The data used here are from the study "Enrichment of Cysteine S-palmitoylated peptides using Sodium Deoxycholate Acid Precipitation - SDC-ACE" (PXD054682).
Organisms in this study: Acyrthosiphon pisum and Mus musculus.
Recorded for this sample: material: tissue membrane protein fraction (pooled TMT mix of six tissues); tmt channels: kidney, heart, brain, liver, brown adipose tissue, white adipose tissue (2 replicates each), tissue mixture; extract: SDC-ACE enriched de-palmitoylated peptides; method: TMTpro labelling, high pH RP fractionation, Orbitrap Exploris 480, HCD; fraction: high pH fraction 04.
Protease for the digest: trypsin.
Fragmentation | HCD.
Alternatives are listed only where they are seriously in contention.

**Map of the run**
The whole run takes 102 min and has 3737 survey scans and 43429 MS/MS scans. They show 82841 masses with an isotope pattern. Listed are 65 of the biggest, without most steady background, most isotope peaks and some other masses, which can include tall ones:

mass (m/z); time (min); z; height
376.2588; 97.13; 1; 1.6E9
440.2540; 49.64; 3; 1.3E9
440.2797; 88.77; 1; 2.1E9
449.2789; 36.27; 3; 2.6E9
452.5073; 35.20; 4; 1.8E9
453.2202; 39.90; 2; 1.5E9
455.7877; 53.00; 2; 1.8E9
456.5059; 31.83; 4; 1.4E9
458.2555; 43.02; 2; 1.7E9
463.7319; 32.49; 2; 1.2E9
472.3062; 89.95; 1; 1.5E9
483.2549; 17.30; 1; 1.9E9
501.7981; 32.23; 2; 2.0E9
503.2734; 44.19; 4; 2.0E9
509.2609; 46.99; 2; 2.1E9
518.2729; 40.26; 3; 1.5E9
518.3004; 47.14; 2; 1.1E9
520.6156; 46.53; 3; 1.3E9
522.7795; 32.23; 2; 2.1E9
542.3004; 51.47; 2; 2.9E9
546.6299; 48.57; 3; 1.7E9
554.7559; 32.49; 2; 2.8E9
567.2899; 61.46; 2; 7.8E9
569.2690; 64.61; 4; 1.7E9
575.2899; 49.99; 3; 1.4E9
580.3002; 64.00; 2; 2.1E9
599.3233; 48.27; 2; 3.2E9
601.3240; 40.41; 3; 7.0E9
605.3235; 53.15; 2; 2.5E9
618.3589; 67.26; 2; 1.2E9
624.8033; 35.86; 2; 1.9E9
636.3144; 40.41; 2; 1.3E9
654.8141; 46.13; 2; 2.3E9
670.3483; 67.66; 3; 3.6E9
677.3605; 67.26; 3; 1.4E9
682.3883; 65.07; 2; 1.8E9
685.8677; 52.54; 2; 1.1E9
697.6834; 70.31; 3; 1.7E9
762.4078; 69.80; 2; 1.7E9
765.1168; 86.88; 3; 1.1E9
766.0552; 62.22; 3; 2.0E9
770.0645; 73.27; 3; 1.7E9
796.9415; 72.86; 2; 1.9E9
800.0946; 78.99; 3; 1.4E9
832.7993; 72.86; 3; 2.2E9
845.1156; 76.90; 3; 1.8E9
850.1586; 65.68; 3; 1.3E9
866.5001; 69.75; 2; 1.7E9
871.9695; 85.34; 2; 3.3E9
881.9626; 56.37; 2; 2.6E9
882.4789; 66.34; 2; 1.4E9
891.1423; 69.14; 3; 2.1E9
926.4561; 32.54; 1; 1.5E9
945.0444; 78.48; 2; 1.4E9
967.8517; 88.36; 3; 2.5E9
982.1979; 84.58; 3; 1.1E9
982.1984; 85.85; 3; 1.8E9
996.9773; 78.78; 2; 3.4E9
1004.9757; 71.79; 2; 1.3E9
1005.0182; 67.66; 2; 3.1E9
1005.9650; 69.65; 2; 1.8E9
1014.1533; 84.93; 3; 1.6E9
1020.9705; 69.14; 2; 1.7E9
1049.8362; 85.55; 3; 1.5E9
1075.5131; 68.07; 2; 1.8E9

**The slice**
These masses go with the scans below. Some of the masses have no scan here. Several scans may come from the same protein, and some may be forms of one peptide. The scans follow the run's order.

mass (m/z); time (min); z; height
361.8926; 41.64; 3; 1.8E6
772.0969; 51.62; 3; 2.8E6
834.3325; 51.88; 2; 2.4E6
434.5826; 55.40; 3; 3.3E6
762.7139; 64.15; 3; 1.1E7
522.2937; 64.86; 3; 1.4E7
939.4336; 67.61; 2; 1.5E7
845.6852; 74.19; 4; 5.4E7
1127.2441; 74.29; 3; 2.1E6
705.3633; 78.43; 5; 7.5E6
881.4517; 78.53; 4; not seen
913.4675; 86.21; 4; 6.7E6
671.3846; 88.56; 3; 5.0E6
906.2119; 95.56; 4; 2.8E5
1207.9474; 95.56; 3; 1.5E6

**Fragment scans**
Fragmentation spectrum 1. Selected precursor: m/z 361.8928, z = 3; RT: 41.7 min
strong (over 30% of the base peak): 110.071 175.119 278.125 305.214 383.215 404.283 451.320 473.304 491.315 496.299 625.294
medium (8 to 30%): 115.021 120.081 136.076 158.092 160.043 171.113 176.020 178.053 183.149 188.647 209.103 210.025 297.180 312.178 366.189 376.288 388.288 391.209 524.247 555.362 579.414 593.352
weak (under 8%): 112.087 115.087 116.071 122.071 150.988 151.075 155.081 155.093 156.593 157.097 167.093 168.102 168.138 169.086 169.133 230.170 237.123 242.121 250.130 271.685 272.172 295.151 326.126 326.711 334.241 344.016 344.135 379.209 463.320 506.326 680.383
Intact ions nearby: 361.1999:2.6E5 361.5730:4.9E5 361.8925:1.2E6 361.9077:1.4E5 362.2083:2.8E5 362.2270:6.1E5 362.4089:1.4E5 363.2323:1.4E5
First choice: (tmtpro)-VSPLAHR (prob. 99%)
From: TBC1 domain family member 10B (Tbc1d10b, Q8BHL3)
Assignments: 491.315 = b2 | 175.119 = y1 | 383.215 = y3 | 404.283 = b1 | 110.071 = imm. H | 496.299 = y4 | 473.304 = b2-H2O | 305.214 = whole tag | 593.352 = y5 | 376.288 = a1 | 312.178 = y2 | 297.180 = y5(2+) | 158.092 = y1-NH3 | 209.103 = int(AH) | 366.189 = y3-NH3 | 295.151 = y2-NH3 | 112.087 = imm. R-NH3 | 680.383 = y6 | 156.593 = y2(2+) | 463.320 = a2

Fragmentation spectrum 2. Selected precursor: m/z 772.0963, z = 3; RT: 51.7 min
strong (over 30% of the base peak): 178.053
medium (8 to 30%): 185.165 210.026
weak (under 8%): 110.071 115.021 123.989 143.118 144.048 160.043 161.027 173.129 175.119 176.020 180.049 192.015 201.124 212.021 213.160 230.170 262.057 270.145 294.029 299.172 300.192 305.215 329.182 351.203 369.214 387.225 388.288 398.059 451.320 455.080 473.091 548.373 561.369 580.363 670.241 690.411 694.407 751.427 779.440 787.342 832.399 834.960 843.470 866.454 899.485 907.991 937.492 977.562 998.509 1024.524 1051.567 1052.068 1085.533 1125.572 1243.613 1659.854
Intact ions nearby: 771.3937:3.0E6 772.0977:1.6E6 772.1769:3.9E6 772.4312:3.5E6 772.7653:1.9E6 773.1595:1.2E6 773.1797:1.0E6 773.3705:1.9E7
First choice: VISSIEQK(tmtpro)TSADGNEK(tmtpro) (prob. 99%)
From: 14-3-3 protein gamma (Ywhag, P61982)
Assignments: 185.165 = a2 | 751.427 = y4 | 213.160 = b2 | 451.320 = y1 | 866.454 = y5 | 937.492 = y6 | 305.215 = whole tag | 369.214 = b4-H2O | 1024.524 = y7 | 1125.572 = y8 | 1052.068 = y14(2+) 13C | 580.363 = y2 | 907.991 = y11(2+) | 690.411 = int(EQK(tmtpro)) | 779.440 = y9(2+) | 843.470 = y10(2+) | 694.407 = y3 | 834.960 = y10-NH3(2+) | 387.225 = b4 | 300.192 = b3 | 1051.567 = y14(2+) | 899.485 = y11-NH3(2+)

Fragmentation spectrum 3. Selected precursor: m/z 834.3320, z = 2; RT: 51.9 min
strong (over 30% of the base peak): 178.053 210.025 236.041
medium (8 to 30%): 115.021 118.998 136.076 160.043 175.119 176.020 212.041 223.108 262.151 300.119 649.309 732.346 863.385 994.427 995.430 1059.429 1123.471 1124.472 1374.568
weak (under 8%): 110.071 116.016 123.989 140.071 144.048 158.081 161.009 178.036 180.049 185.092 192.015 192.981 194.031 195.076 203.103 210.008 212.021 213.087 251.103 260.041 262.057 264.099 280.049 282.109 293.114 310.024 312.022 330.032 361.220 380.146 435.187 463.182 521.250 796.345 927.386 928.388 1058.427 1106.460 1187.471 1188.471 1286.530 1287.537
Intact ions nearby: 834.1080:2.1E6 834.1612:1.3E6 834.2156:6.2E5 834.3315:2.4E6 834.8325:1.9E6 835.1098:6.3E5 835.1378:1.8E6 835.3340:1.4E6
First choice: ETSYEMMM(ox)QC(cam)VSR (prob. 95%)
From: Mitochondrial carrier homolog 1 (Mtch1, Q791T5)
Assignments: 136.076 = imm. Y | 863.385 = y7-CH4SO | 994.427 = y8-CH4SO | 175.119 = y1 | 1123.471 = y9-CH4SO | 732.346 = y6-CH4SO | 262.151 = y2 | 300.119 = b3-H2O | 649.309 = y5 | 213.087 = b2-H2O | 796.345 = y6 | 521.250 = y4 | 1058.427 = y8 | 203.103 = a2 | 927.386 = y7 | 1187.471 = y9 | 361.220 = y3 | 463.182 = b4-H2O | 1286.530 = y10-CH4SO

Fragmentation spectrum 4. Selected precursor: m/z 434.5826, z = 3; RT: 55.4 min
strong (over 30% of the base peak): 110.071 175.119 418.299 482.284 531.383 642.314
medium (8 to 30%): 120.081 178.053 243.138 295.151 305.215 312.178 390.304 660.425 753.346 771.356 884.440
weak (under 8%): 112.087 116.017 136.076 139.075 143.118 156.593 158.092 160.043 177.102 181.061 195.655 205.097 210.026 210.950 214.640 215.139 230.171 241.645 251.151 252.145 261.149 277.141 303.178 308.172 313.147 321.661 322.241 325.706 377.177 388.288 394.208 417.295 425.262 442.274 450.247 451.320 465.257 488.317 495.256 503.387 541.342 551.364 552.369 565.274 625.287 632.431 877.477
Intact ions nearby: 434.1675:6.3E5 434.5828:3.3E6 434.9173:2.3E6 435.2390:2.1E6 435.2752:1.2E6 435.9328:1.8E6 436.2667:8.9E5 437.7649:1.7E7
First choice: (tmtpro)-ILEC(cam)GIHR (prob. 99%)
From: Nuclear transcription factor, X-box binding-like 1 (Nfxl1, E9Q8I7)
Assignments: 418.299 = b1 | 531.383 = b2 | 642.314 = y5 | 175.119 = y1 | 482.284 = y4 | 110.071 = imm. H | 390.304 = a1 | 312.178 = y2 | 305.215 = whole tag | 771.356 = y6 | 660.425 = b3 | 753.346 = y6-H2O | 295.151 = y2-NH3 | 884.440 = y7 | 425.262 = y3 | 625.287 = y5-NH3 | 156.593 = y2(2+) | 321.661 = y5(2+) | 877.477 = b5 | 313.147 = y5-NH3(2+) | 632.431 = a3 | 465.257 = y4-NH3 | 158.092 = y1-NH3 | 308.172 = int(GIH) | 241.645 = y4(2+) | 377.177 = y6-H2O(2+) | 112.087 = imm. R-NH3 | 503.387 = a2 | 251.151 = int(IH)

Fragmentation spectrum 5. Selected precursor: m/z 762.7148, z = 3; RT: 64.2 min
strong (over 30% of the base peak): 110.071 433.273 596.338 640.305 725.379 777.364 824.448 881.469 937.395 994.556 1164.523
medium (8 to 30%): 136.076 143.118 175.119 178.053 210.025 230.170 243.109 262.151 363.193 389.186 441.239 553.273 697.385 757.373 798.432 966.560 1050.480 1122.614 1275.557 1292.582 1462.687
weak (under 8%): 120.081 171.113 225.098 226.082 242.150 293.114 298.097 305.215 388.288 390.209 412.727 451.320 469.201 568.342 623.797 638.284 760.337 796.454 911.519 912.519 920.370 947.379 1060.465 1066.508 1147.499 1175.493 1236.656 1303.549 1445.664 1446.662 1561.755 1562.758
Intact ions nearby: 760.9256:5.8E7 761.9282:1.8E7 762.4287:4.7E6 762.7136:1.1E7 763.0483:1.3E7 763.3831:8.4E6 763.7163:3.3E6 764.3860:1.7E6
First choice: (tmtpro)-QYEVGLQNLC(cam)HSYQSR (prob. 99%)
From: ATPase MORC2A (Morc2a, Q69ZX6)
Assignments: 881.469 = b5 | 725.379 = b3 | 937.395 = y7 | 777.364 = y6 | 640.305 = y5 | 110.071 = imm. H | 824.448 = b4 | 1164.523 = y9 | 433.273 = b1 | 596.338 = b2 | 994.556 = b6 | 1050.480 = y8 | 136.076 = imm. Y | 1292.582 = y10 | 175.119 = y1 | 553.273 = y4 | 1462.687 = y12 | 697.385 = a3 | 1275.557 = y10-NH3 | 143.118 = int(GL-CO) | 262.151 = y2 | 1122.614 = b7 | 243.109 = int(QN) | 389.186 = y6(2+) | 966.560 = a6 | 390.209 = y3 | 1236.656 = b8 | 305.215 = whole tag | 920.370 = y7-NH3 | 638.284 = y10-NH3(2+) | 1147.499 = y9-NH3 | 1562.758 = y13 13C | 469.201 = y7(2+) | 171.113 = int(GL) | 298.097 = int(C(cam)H) | 293.114 = int(YE) | 796.454 = a4 | 225.098 = int(HS) | 1446.662 = y12-NH3 13C | 760.337 = y6-NH3 | 242.150 = int(LQ) | 1445.664 = y12-NH3 | 568.342 = a2 | 1561.755 = y13

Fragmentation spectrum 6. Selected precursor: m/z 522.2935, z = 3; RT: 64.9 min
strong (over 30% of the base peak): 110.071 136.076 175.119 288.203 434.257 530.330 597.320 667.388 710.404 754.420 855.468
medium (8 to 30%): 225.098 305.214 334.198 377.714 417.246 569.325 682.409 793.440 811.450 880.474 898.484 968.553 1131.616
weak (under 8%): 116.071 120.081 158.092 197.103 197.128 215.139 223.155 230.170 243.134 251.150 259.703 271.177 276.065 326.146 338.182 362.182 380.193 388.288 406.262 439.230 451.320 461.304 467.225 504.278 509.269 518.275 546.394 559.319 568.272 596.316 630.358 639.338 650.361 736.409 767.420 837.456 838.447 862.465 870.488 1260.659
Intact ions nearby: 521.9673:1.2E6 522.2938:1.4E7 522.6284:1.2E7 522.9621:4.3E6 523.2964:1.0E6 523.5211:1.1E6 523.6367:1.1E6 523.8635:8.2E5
First choice: (tmtpro)-EYLTSHLEIR (prob. 99%)
From: Nck-associated protein 1 (Nckap1, P28660)
Assignments: 597.320 = b2 | 110.071 = imm. H | 434.257 = b1 | 530.330 = y4 | 855.468 = y7 | 754.420 = y6 | 288.203 = y2 | 710.404 = b3 | 136.076 = imm. Y | 667.388 = y5 | 175.119 = y1 | 334.198 = y5(2+) | 417.246 = y3 | 811.450 = b4 | 569.325 = a2 | 898.484 = b5 | 1131.616 = y9 | 968.553 = y8 | 880.474 = b5-H2O | 793.440 = b4-H2O | 225.098 = int(SH) | 682.409 = a3 | 305.214 = whole tag | 377.714 = y6(2+) | 271.177 = y2-NH3 | 158.092 = y1-NH3 | 251.150 = int(HL) | 406.262 = a1 | 467.225 = int(SHLE) | 223.155 = int(HL-CO) | 243.134 = int(LE) | 736.409 = y6-H2O | 837.456 = y7-H2O | 197.103 = int(SH-CO) | 338.182 = int(SHL) | 215.139 = int(LT) | 326.146 = int(TSH) | 518.275 = b6(2+) | 870.488 = a5 | 439.230 = int(LTSH) | 380.193 = int(HLE) | 838.447 = y7-NH3 | 197.128 = int(LT-H2O) | 362.182 = int(HLE-H2O) | 509.269 = b6-H2O(2+) | 650.361 = y5-NH3 | 639.338 = b8(2+)

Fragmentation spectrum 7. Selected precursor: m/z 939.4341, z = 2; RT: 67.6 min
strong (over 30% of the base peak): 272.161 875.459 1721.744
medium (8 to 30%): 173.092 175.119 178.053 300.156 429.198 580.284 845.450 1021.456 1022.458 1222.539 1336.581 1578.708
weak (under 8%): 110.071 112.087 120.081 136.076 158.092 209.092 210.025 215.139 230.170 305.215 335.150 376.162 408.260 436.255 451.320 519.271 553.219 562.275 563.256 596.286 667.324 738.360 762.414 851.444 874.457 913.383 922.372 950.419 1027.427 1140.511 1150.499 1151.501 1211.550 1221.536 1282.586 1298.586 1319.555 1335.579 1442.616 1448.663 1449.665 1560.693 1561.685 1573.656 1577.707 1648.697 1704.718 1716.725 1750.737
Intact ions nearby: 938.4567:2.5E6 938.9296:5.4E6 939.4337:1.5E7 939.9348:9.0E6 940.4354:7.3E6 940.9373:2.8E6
First choice: (tmtpro)-MC(cam)AALNSMDQYGGR (prob. 99%)
From: Protein bassoon (Bsn, O88737)
Assignments: 580.284 = y5 | 175.119 = y1 | 738.360 = b4 | 1442.616 = y13 | 436.255 = b1 | 305.215 = whole tag | 851.444 = b5 | 667.324 = b3 | 1211.550 = y11 | 136.076 = imm. Y | 1140.511 = y10 | 1027.427 = y9 | 158.092 = y1-NH3 | 1282.586 = y12 | 1298.586 = b9 | 596.286 = b2 | 563.256 = y5-NH3 | 913.383 = y8 | 408.260 = a1 | 112.087 = imm. R-NH3

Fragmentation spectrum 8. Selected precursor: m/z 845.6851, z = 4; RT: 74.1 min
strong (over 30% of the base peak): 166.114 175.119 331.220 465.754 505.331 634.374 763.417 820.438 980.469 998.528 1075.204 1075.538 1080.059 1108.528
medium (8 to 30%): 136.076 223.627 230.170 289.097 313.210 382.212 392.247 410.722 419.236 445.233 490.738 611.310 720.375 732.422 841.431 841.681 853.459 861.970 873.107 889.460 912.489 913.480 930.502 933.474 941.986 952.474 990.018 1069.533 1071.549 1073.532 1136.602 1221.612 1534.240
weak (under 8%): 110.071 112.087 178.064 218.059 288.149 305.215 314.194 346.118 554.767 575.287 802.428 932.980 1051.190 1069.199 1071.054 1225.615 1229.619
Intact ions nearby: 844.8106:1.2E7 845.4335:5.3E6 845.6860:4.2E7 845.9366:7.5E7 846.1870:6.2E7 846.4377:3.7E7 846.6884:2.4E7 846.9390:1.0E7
First choice: (tmtpro)-SLEEGC(cam)QIYLC(cam)GTK(tmtpro)SDLLEEDRR (prob. 99%)
From: Ras-related protein Rab-24 (Rab24, P35290)
Assignments: 634.374 = b3 | 166.114 = y2(2+) | 820.438 = b5 | 763.417 = b4 | 1080.059 = y15(2+) | 465.754 = y7(2+) | 175.119 = y1 | 331.220 = y2 | 1108.528 = b7 | 505.331 = b2 | 998.528 = y14(2+) | 980.469 = b6 | 941.986 = y13(2+) | 136.076 = imm. Y | 930.502 = y7 | 841.681 = p-NH3(4+) 13C | 1071.549 = y15-NH3(2+) | 1069.533 = b22(3+) 13C | 933.474 = y13-NH3(2+) | 841.431 = p-NH3(4+) | 392.247 = b1 | 1136.602 = y16(2+) | 861.970 = y12(2+) | 990.018 = y14-NH3(2+) | 720.375 = y15(3+) | 1221.612 = b8 | 289.097 = int(C(cam)Q) | 912.489 = y7-H2O | 853.459 = y12-NH3(2+) | 913.480 = y7-NH3 | 952.474 = a6 | 223.627 = y3(2+) | 873.107 = y19(3+) | 313.210 = y2-H2O | 1071.054 = y15-H2O(2+) | 305.215 = whole tag | 346.118 = int(GC(cam)Q) | 314.194 = y2-NH3 | 218.059 = int(GC(cam)) | 112.087 = imm. R-NH3 | 288.149 = y4(2+) | 1225.615 = b16(2+) | 932.980 = y13-H2O(2+) | 802.428 = b5-H2O | 1069.199 = b22(3+) | 575.287 = y4

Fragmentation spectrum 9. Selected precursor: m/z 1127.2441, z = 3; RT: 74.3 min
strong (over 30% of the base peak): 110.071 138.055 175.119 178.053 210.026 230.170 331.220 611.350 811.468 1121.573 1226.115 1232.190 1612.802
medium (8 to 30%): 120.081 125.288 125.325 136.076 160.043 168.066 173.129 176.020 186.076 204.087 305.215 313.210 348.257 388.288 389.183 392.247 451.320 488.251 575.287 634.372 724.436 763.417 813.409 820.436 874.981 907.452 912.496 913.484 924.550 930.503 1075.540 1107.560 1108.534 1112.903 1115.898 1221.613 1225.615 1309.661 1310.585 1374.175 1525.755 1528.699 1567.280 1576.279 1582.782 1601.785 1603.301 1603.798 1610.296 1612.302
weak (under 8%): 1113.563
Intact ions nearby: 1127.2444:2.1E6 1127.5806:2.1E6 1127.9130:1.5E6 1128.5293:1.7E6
Same neutral mass as scan 8, at another charge and at about the same time. Recurring here: scan 8's b5, b7, b8, b16(2+), y1, y2, y4 and y7.
First choice: (tmtpro)-SLEEGC(cam)QIYLC(cam)GTK(tmtpro)SDLLEEDRR (prob. 90%)
From: Ras-related protein Rab-24 (Rab24, P35290)
Assignments: 175.119 = y1 | 331.220 = y2 | 1121.573 = p-NH3(3+) | 930.503 = y7 | 1603.798 = b22(2+) 13C | 305.215 = whole tag | 763.417 = b4 | 392.247 = b1 | 912.496 = y7-H2O | 136.076 = imm. Y | 634.372 = b3 | 1221.613 = b8 | 913.484 = y7-NH3 | 313.210 = y2-H2O | 1225.615 = b16(2+) | 575.287 = y4 | 1603.301 = b22(2+) | 820.436 = b5 | 1108.534 = b7

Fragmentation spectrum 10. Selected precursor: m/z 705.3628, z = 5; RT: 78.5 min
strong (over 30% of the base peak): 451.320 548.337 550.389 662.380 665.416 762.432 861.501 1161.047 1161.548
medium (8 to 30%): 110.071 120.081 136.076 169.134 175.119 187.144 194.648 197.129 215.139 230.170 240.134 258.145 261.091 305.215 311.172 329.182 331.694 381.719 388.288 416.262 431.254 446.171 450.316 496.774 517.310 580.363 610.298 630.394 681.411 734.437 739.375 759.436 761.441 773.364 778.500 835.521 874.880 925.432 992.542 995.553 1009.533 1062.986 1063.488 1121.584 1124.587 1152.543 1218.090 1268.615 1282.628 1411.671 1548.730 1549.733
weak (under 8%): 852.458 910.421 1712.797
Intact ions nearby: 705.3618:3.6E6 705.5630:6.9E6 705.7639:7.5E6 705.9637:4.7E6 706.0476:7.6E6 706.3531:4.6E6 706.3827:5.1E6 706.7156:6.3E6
First choice: K(tmtpro)DNVAGVTLPVFEHYHEGTDSYELTGLAR (prob. 85%); or (tmtpro)-KDNVAGVTLPVFEHYHEGTDSYELTGLAR (prob. 15%)
The peaks do not settle the modification site.
From: V-type proton ATPase subunit D (Atp6v1d, P57746)
Assignments (best match): 662.380 = b3 | 1161.548 = y20(2+) 13C | 548.337 = b2 | 1161.047 = y20(2+) | 120.081 = imm. F | 136.076 = imm. Y | 517.310 = y5 | 630.394 = y6 | 305.215 = whole tag | 1063.488 = y18(2+) 13C | 110.071 = imm. H | 258.145 = int(GVT) | 240.134 = int(GVT-H2O) | 1282.628 = y12 | 1549.733 = y14 13C | 1009.533 = y9 | 1548.730 = y14 | 416.262 = y4 | 759.436 = y7 | 175.119 = y1 | 1152.543 = y20-NH3(2+) | 1062.986 = y18(2+) | 331.694 = b3(2+) | 761.441 = b4 | 773.364 = int(PVFEHY) | 1411.671 = y13 | 610.298 = int(PVFEH) | 329.182 = int(AGVT)

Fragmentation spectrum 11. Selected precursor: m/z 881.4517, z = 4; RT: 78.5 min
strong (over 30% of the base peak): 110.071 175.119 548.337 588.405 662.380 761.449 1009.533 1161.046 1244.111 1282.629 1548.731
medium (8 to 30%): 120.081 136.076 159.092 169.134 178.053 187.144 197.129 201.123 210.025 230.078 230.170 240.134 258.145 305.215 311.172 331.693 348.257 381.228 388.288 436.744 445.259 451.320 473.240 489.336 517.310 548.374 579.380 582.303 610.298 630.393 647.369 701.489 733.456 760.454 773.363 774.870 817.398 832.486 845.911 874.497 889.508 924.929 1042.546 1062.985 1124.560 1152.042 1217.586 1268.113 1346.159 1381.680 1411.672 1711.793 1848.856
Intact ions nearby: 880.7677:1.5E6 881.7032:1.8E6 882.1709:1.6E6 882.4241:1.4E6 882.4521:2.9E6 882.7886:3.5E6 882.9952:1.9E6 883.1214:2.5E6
Same neutral mass as scan 10, at another charge and at about the same time. Recurring here: scan 10's y5, y6, y9, y12, y13, y14, y18(2+) and y20(2+).
First choice: K(tmtpro)DNVAGVTLPVFEHYHEGTDSYELTGLAR (prob. 99%)
From: V-type proton ATPase subunit D (Atp6v1d, P57746)
Assignments: 662.380 = b3 | 1161.046 = y20(2+) | 110.071 = imm. H | 1548.731 = y14 | 548.337 = b2 | 1009.533 = y9 | 1282.629 = y12 | 175.119 = y1 | 761.449 = b4 | 1411.672 = y13 | 120.081 = imm. F | 136.076 = imm. Y | 1711.793 = y15 | 305.215 = whole tag | 1268.113 = y22(2+) | 832.486 = b5 | 889.508 = b6 | 1062.985 = y18(2+) | 331.693 = b3(2+) | 773.363 = int(PVFEHY) | 169.134 = int(PV-CO) | 1346.159 = y24(2+) | 924.929 = y16(2+) | 610.298 = int(PVFEH) | 436.744 = b6-NH3(2+) | 630.393 = y6 | 381.228 = b4(2+) | 240.134 = int(GVT-H2O) | 197.129 = int(PV) | 258.145 = int(GVT) | 733.456 = a4 | 1152.042 = y20-H2O(2+) | 1124.560 = y10 | 1848.856 = y16 | 774.870 = y14(2+) | 445.259 = b6(2+) | 230.078 = int(DN) | 1217.586 = y21(2+) | 201.123 = int(VT) | 473.240 = int(PVFE) | 1381.680 = y25(2+) | 517.310 = y5

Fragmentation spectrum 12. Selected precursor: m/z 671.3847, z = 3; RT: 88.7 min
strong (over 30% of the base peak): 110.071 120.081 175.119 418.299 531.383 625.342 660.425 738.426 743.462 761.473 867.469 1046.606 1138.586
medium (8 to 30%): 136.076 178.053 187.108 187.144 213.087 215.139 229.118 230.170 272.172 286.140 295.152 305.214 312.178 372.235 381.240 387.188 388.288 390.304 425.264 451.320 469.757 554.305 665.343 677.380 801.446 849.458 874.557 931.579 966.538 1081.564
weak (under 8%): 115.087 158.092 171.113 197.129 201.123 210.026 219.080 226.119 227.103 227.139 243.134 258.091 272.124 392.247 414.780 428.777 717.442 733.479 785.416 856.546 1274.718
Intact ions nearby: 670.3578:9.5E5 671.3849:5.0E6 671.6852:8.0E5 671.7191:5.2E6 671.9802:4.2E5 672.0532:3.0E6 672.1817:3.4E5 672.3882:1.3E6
First choice: (tmtpro)-LLETLGDVEIAELHR (prob. 99%)
From: Platelet-derived growth factor receptor beta (Pdgfrb, P05622)
Assignments: 761.473 = b4 | 660.425 = b3 | 625.342 = y5 | 867.469 = y7 | 738.426 = y6 | 1046.606 = b7 | 531.383 = b2 | 418.299 = b1 | 1138.586 = y10 | 175.119 = y1 | 743.462 = b4-H2O | 110.071 = imm. H | 966.538 = y8 | 554.305 = y4 | 425.264 = y3 | 215.139 = int(TL) | 305.214 = whole tag | 286.140 = int(LGD) | 312.178 = y2 | 1081.564 = y9 | 874.557 = b5 | 187.144 = int(TL-CO) | 295.152 = y2-NH3 | 229.118 = int(VE) | 390.304 = a1 | 387.188 = int(TLGD) | 849.458 = y7-H2O | 931.579 = b6 | 1274.718 = b9 | 197.129 = int(TL-H2O) | 201.123 = int(VE-CO) | 733.479 = a4 | 856.546 = b5-H2O | 272.124 = int(GDV) | 158.092 = y1-NH3 | 171.113 = int(LG) | 243.134 = int(LE)

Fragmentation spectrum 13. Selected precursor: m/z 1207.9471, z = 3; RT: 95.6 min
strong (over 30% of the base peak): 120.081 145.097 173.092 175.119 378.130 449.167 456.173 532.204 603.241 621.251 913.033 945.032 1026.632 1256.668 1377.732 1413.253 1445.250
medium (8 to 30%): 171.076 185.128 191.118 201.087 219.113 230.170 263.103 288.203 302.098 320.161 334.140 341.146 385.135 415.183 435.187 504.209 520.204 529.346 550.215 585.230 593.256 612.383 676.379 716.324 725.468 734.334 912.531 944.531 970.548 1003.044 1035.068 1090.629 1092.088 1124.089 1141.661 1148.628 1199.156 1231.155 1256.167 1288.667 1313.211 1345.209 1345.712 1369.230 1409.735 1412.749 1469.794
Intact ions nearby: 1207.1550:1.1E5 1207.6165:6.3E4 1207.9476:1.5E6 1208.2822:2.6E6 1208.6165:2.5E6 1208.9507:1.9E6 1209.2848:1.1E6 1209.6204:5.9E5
First choice: TAFDDAIAELDTLNEDSYK(tmtpro)DSTLIM(ox)QLLR (prob. 90%)
From: 14-3-3 protein gamma (Ywhag, P61982)
Assignments: 120.081 = imm. F | 378.130 = int(FDD) | 603.241 = b6-H2O | 173.092 = b2 | 532.204 = b5-H2O | 621.251 = b6 | 145.097 = a2 | 175.119 = y1 | 449.167 = int(AFDD) | 1026.632 = y9-CH4SO | 913.033 = y13-CH4SO(2+) 13C | 945.032 = y13(2+) 13C | 302.098 = int(DDA) | 912.531 = y13-CH4SO(2+) | 1090.629 = y9 | 550.215 = b5 | 612.383 = y5-CH4SO | 435.187 = b4 | 529.346 = y4 | 1141.661 = y10-CH4SO | 944.531 = y13(2+) | 734.334 = b7 | 676.379 = y5 | 716.324 = b7-H2O | 320.161 = b3 | 334.140 = int(AFD) | 725.468 = y6-CH4SO | 415.183 = int(DDAI) | 593.256 = a6 | 288.203 = y2

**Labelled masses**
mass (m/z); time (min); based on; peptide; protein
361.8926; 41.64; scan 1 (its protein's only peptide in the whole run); (tmtpro)-VSPLAHR; Tbc1d10b (rests on one peptide)
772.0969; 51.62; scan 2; VISSIEQK(tmtpro)TSADGNEK(tmtpro); Ywhag
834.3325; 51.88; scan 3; ETSYEMMM(ox)QC(cam)VSR; Mtch1
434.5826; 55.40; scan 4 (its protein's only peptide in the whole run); (tmtpro)-ILEC(cam)GIHR; Nfxl1 (rests on one peptide)
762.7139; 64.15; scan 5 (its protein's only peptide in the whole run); (tmtpro)-QYEVGLQNLC(cam)HSYQSR; Morc2a (rests on one peptide)
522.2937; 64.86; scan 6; (tmtpro)-EYLTSHLEIR; Nckap1
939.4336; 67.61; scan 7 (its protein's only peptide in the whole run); (tmtpro)-MC(cam)AALNSMDQYGGR; Bsn (rests on one peptide)
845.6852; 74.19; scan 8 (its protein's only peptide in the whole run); (tmtpro)-SLEEGC(cam)QIYLC(cam)GTK(tmtpro)SDLLEEDRR; Rab24 (rests on one peptide)
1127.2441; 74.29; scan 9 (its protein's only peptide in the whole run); (tmtpro)-SLEEGC(cam)QIYLC(cam)GTK(tmtpro)SDLLEEDRR; Rab24 (rests on one peptide)
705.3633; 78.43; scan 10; K(tmtpro)DNVAGVTLPVFEHYHEGTDSYELTGLAR (site uncertain); Atp6v1d
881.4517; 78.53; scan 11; K(tmtpro)DNVAGVTLPVFEHYHEGTDSYELTGLAR; Atp6v1d
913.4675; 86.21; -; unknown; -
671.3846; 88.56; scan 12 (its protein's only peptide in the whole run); (tmtpro)-LLETLGDVEIAELHR; Pdgfrb (rests on one peptide)
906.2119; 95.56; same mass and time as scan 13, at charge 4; TAFDDAIAELDTLNEDSYK(tmtpro)DSTLIM(ox)QLLR; Ywhag
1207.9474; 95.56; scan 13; TAFDDAIAELDTLNEDSYK(tmtpro)DSTLIM(ox)QLLR; Ywhag

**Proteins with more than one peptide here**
- Scans 2 and 13: 2 peptides of 14-3-3 protein gamma (Ywhag, P61982). These scans cover residues 62-77 and 199-227 of its 247 residues.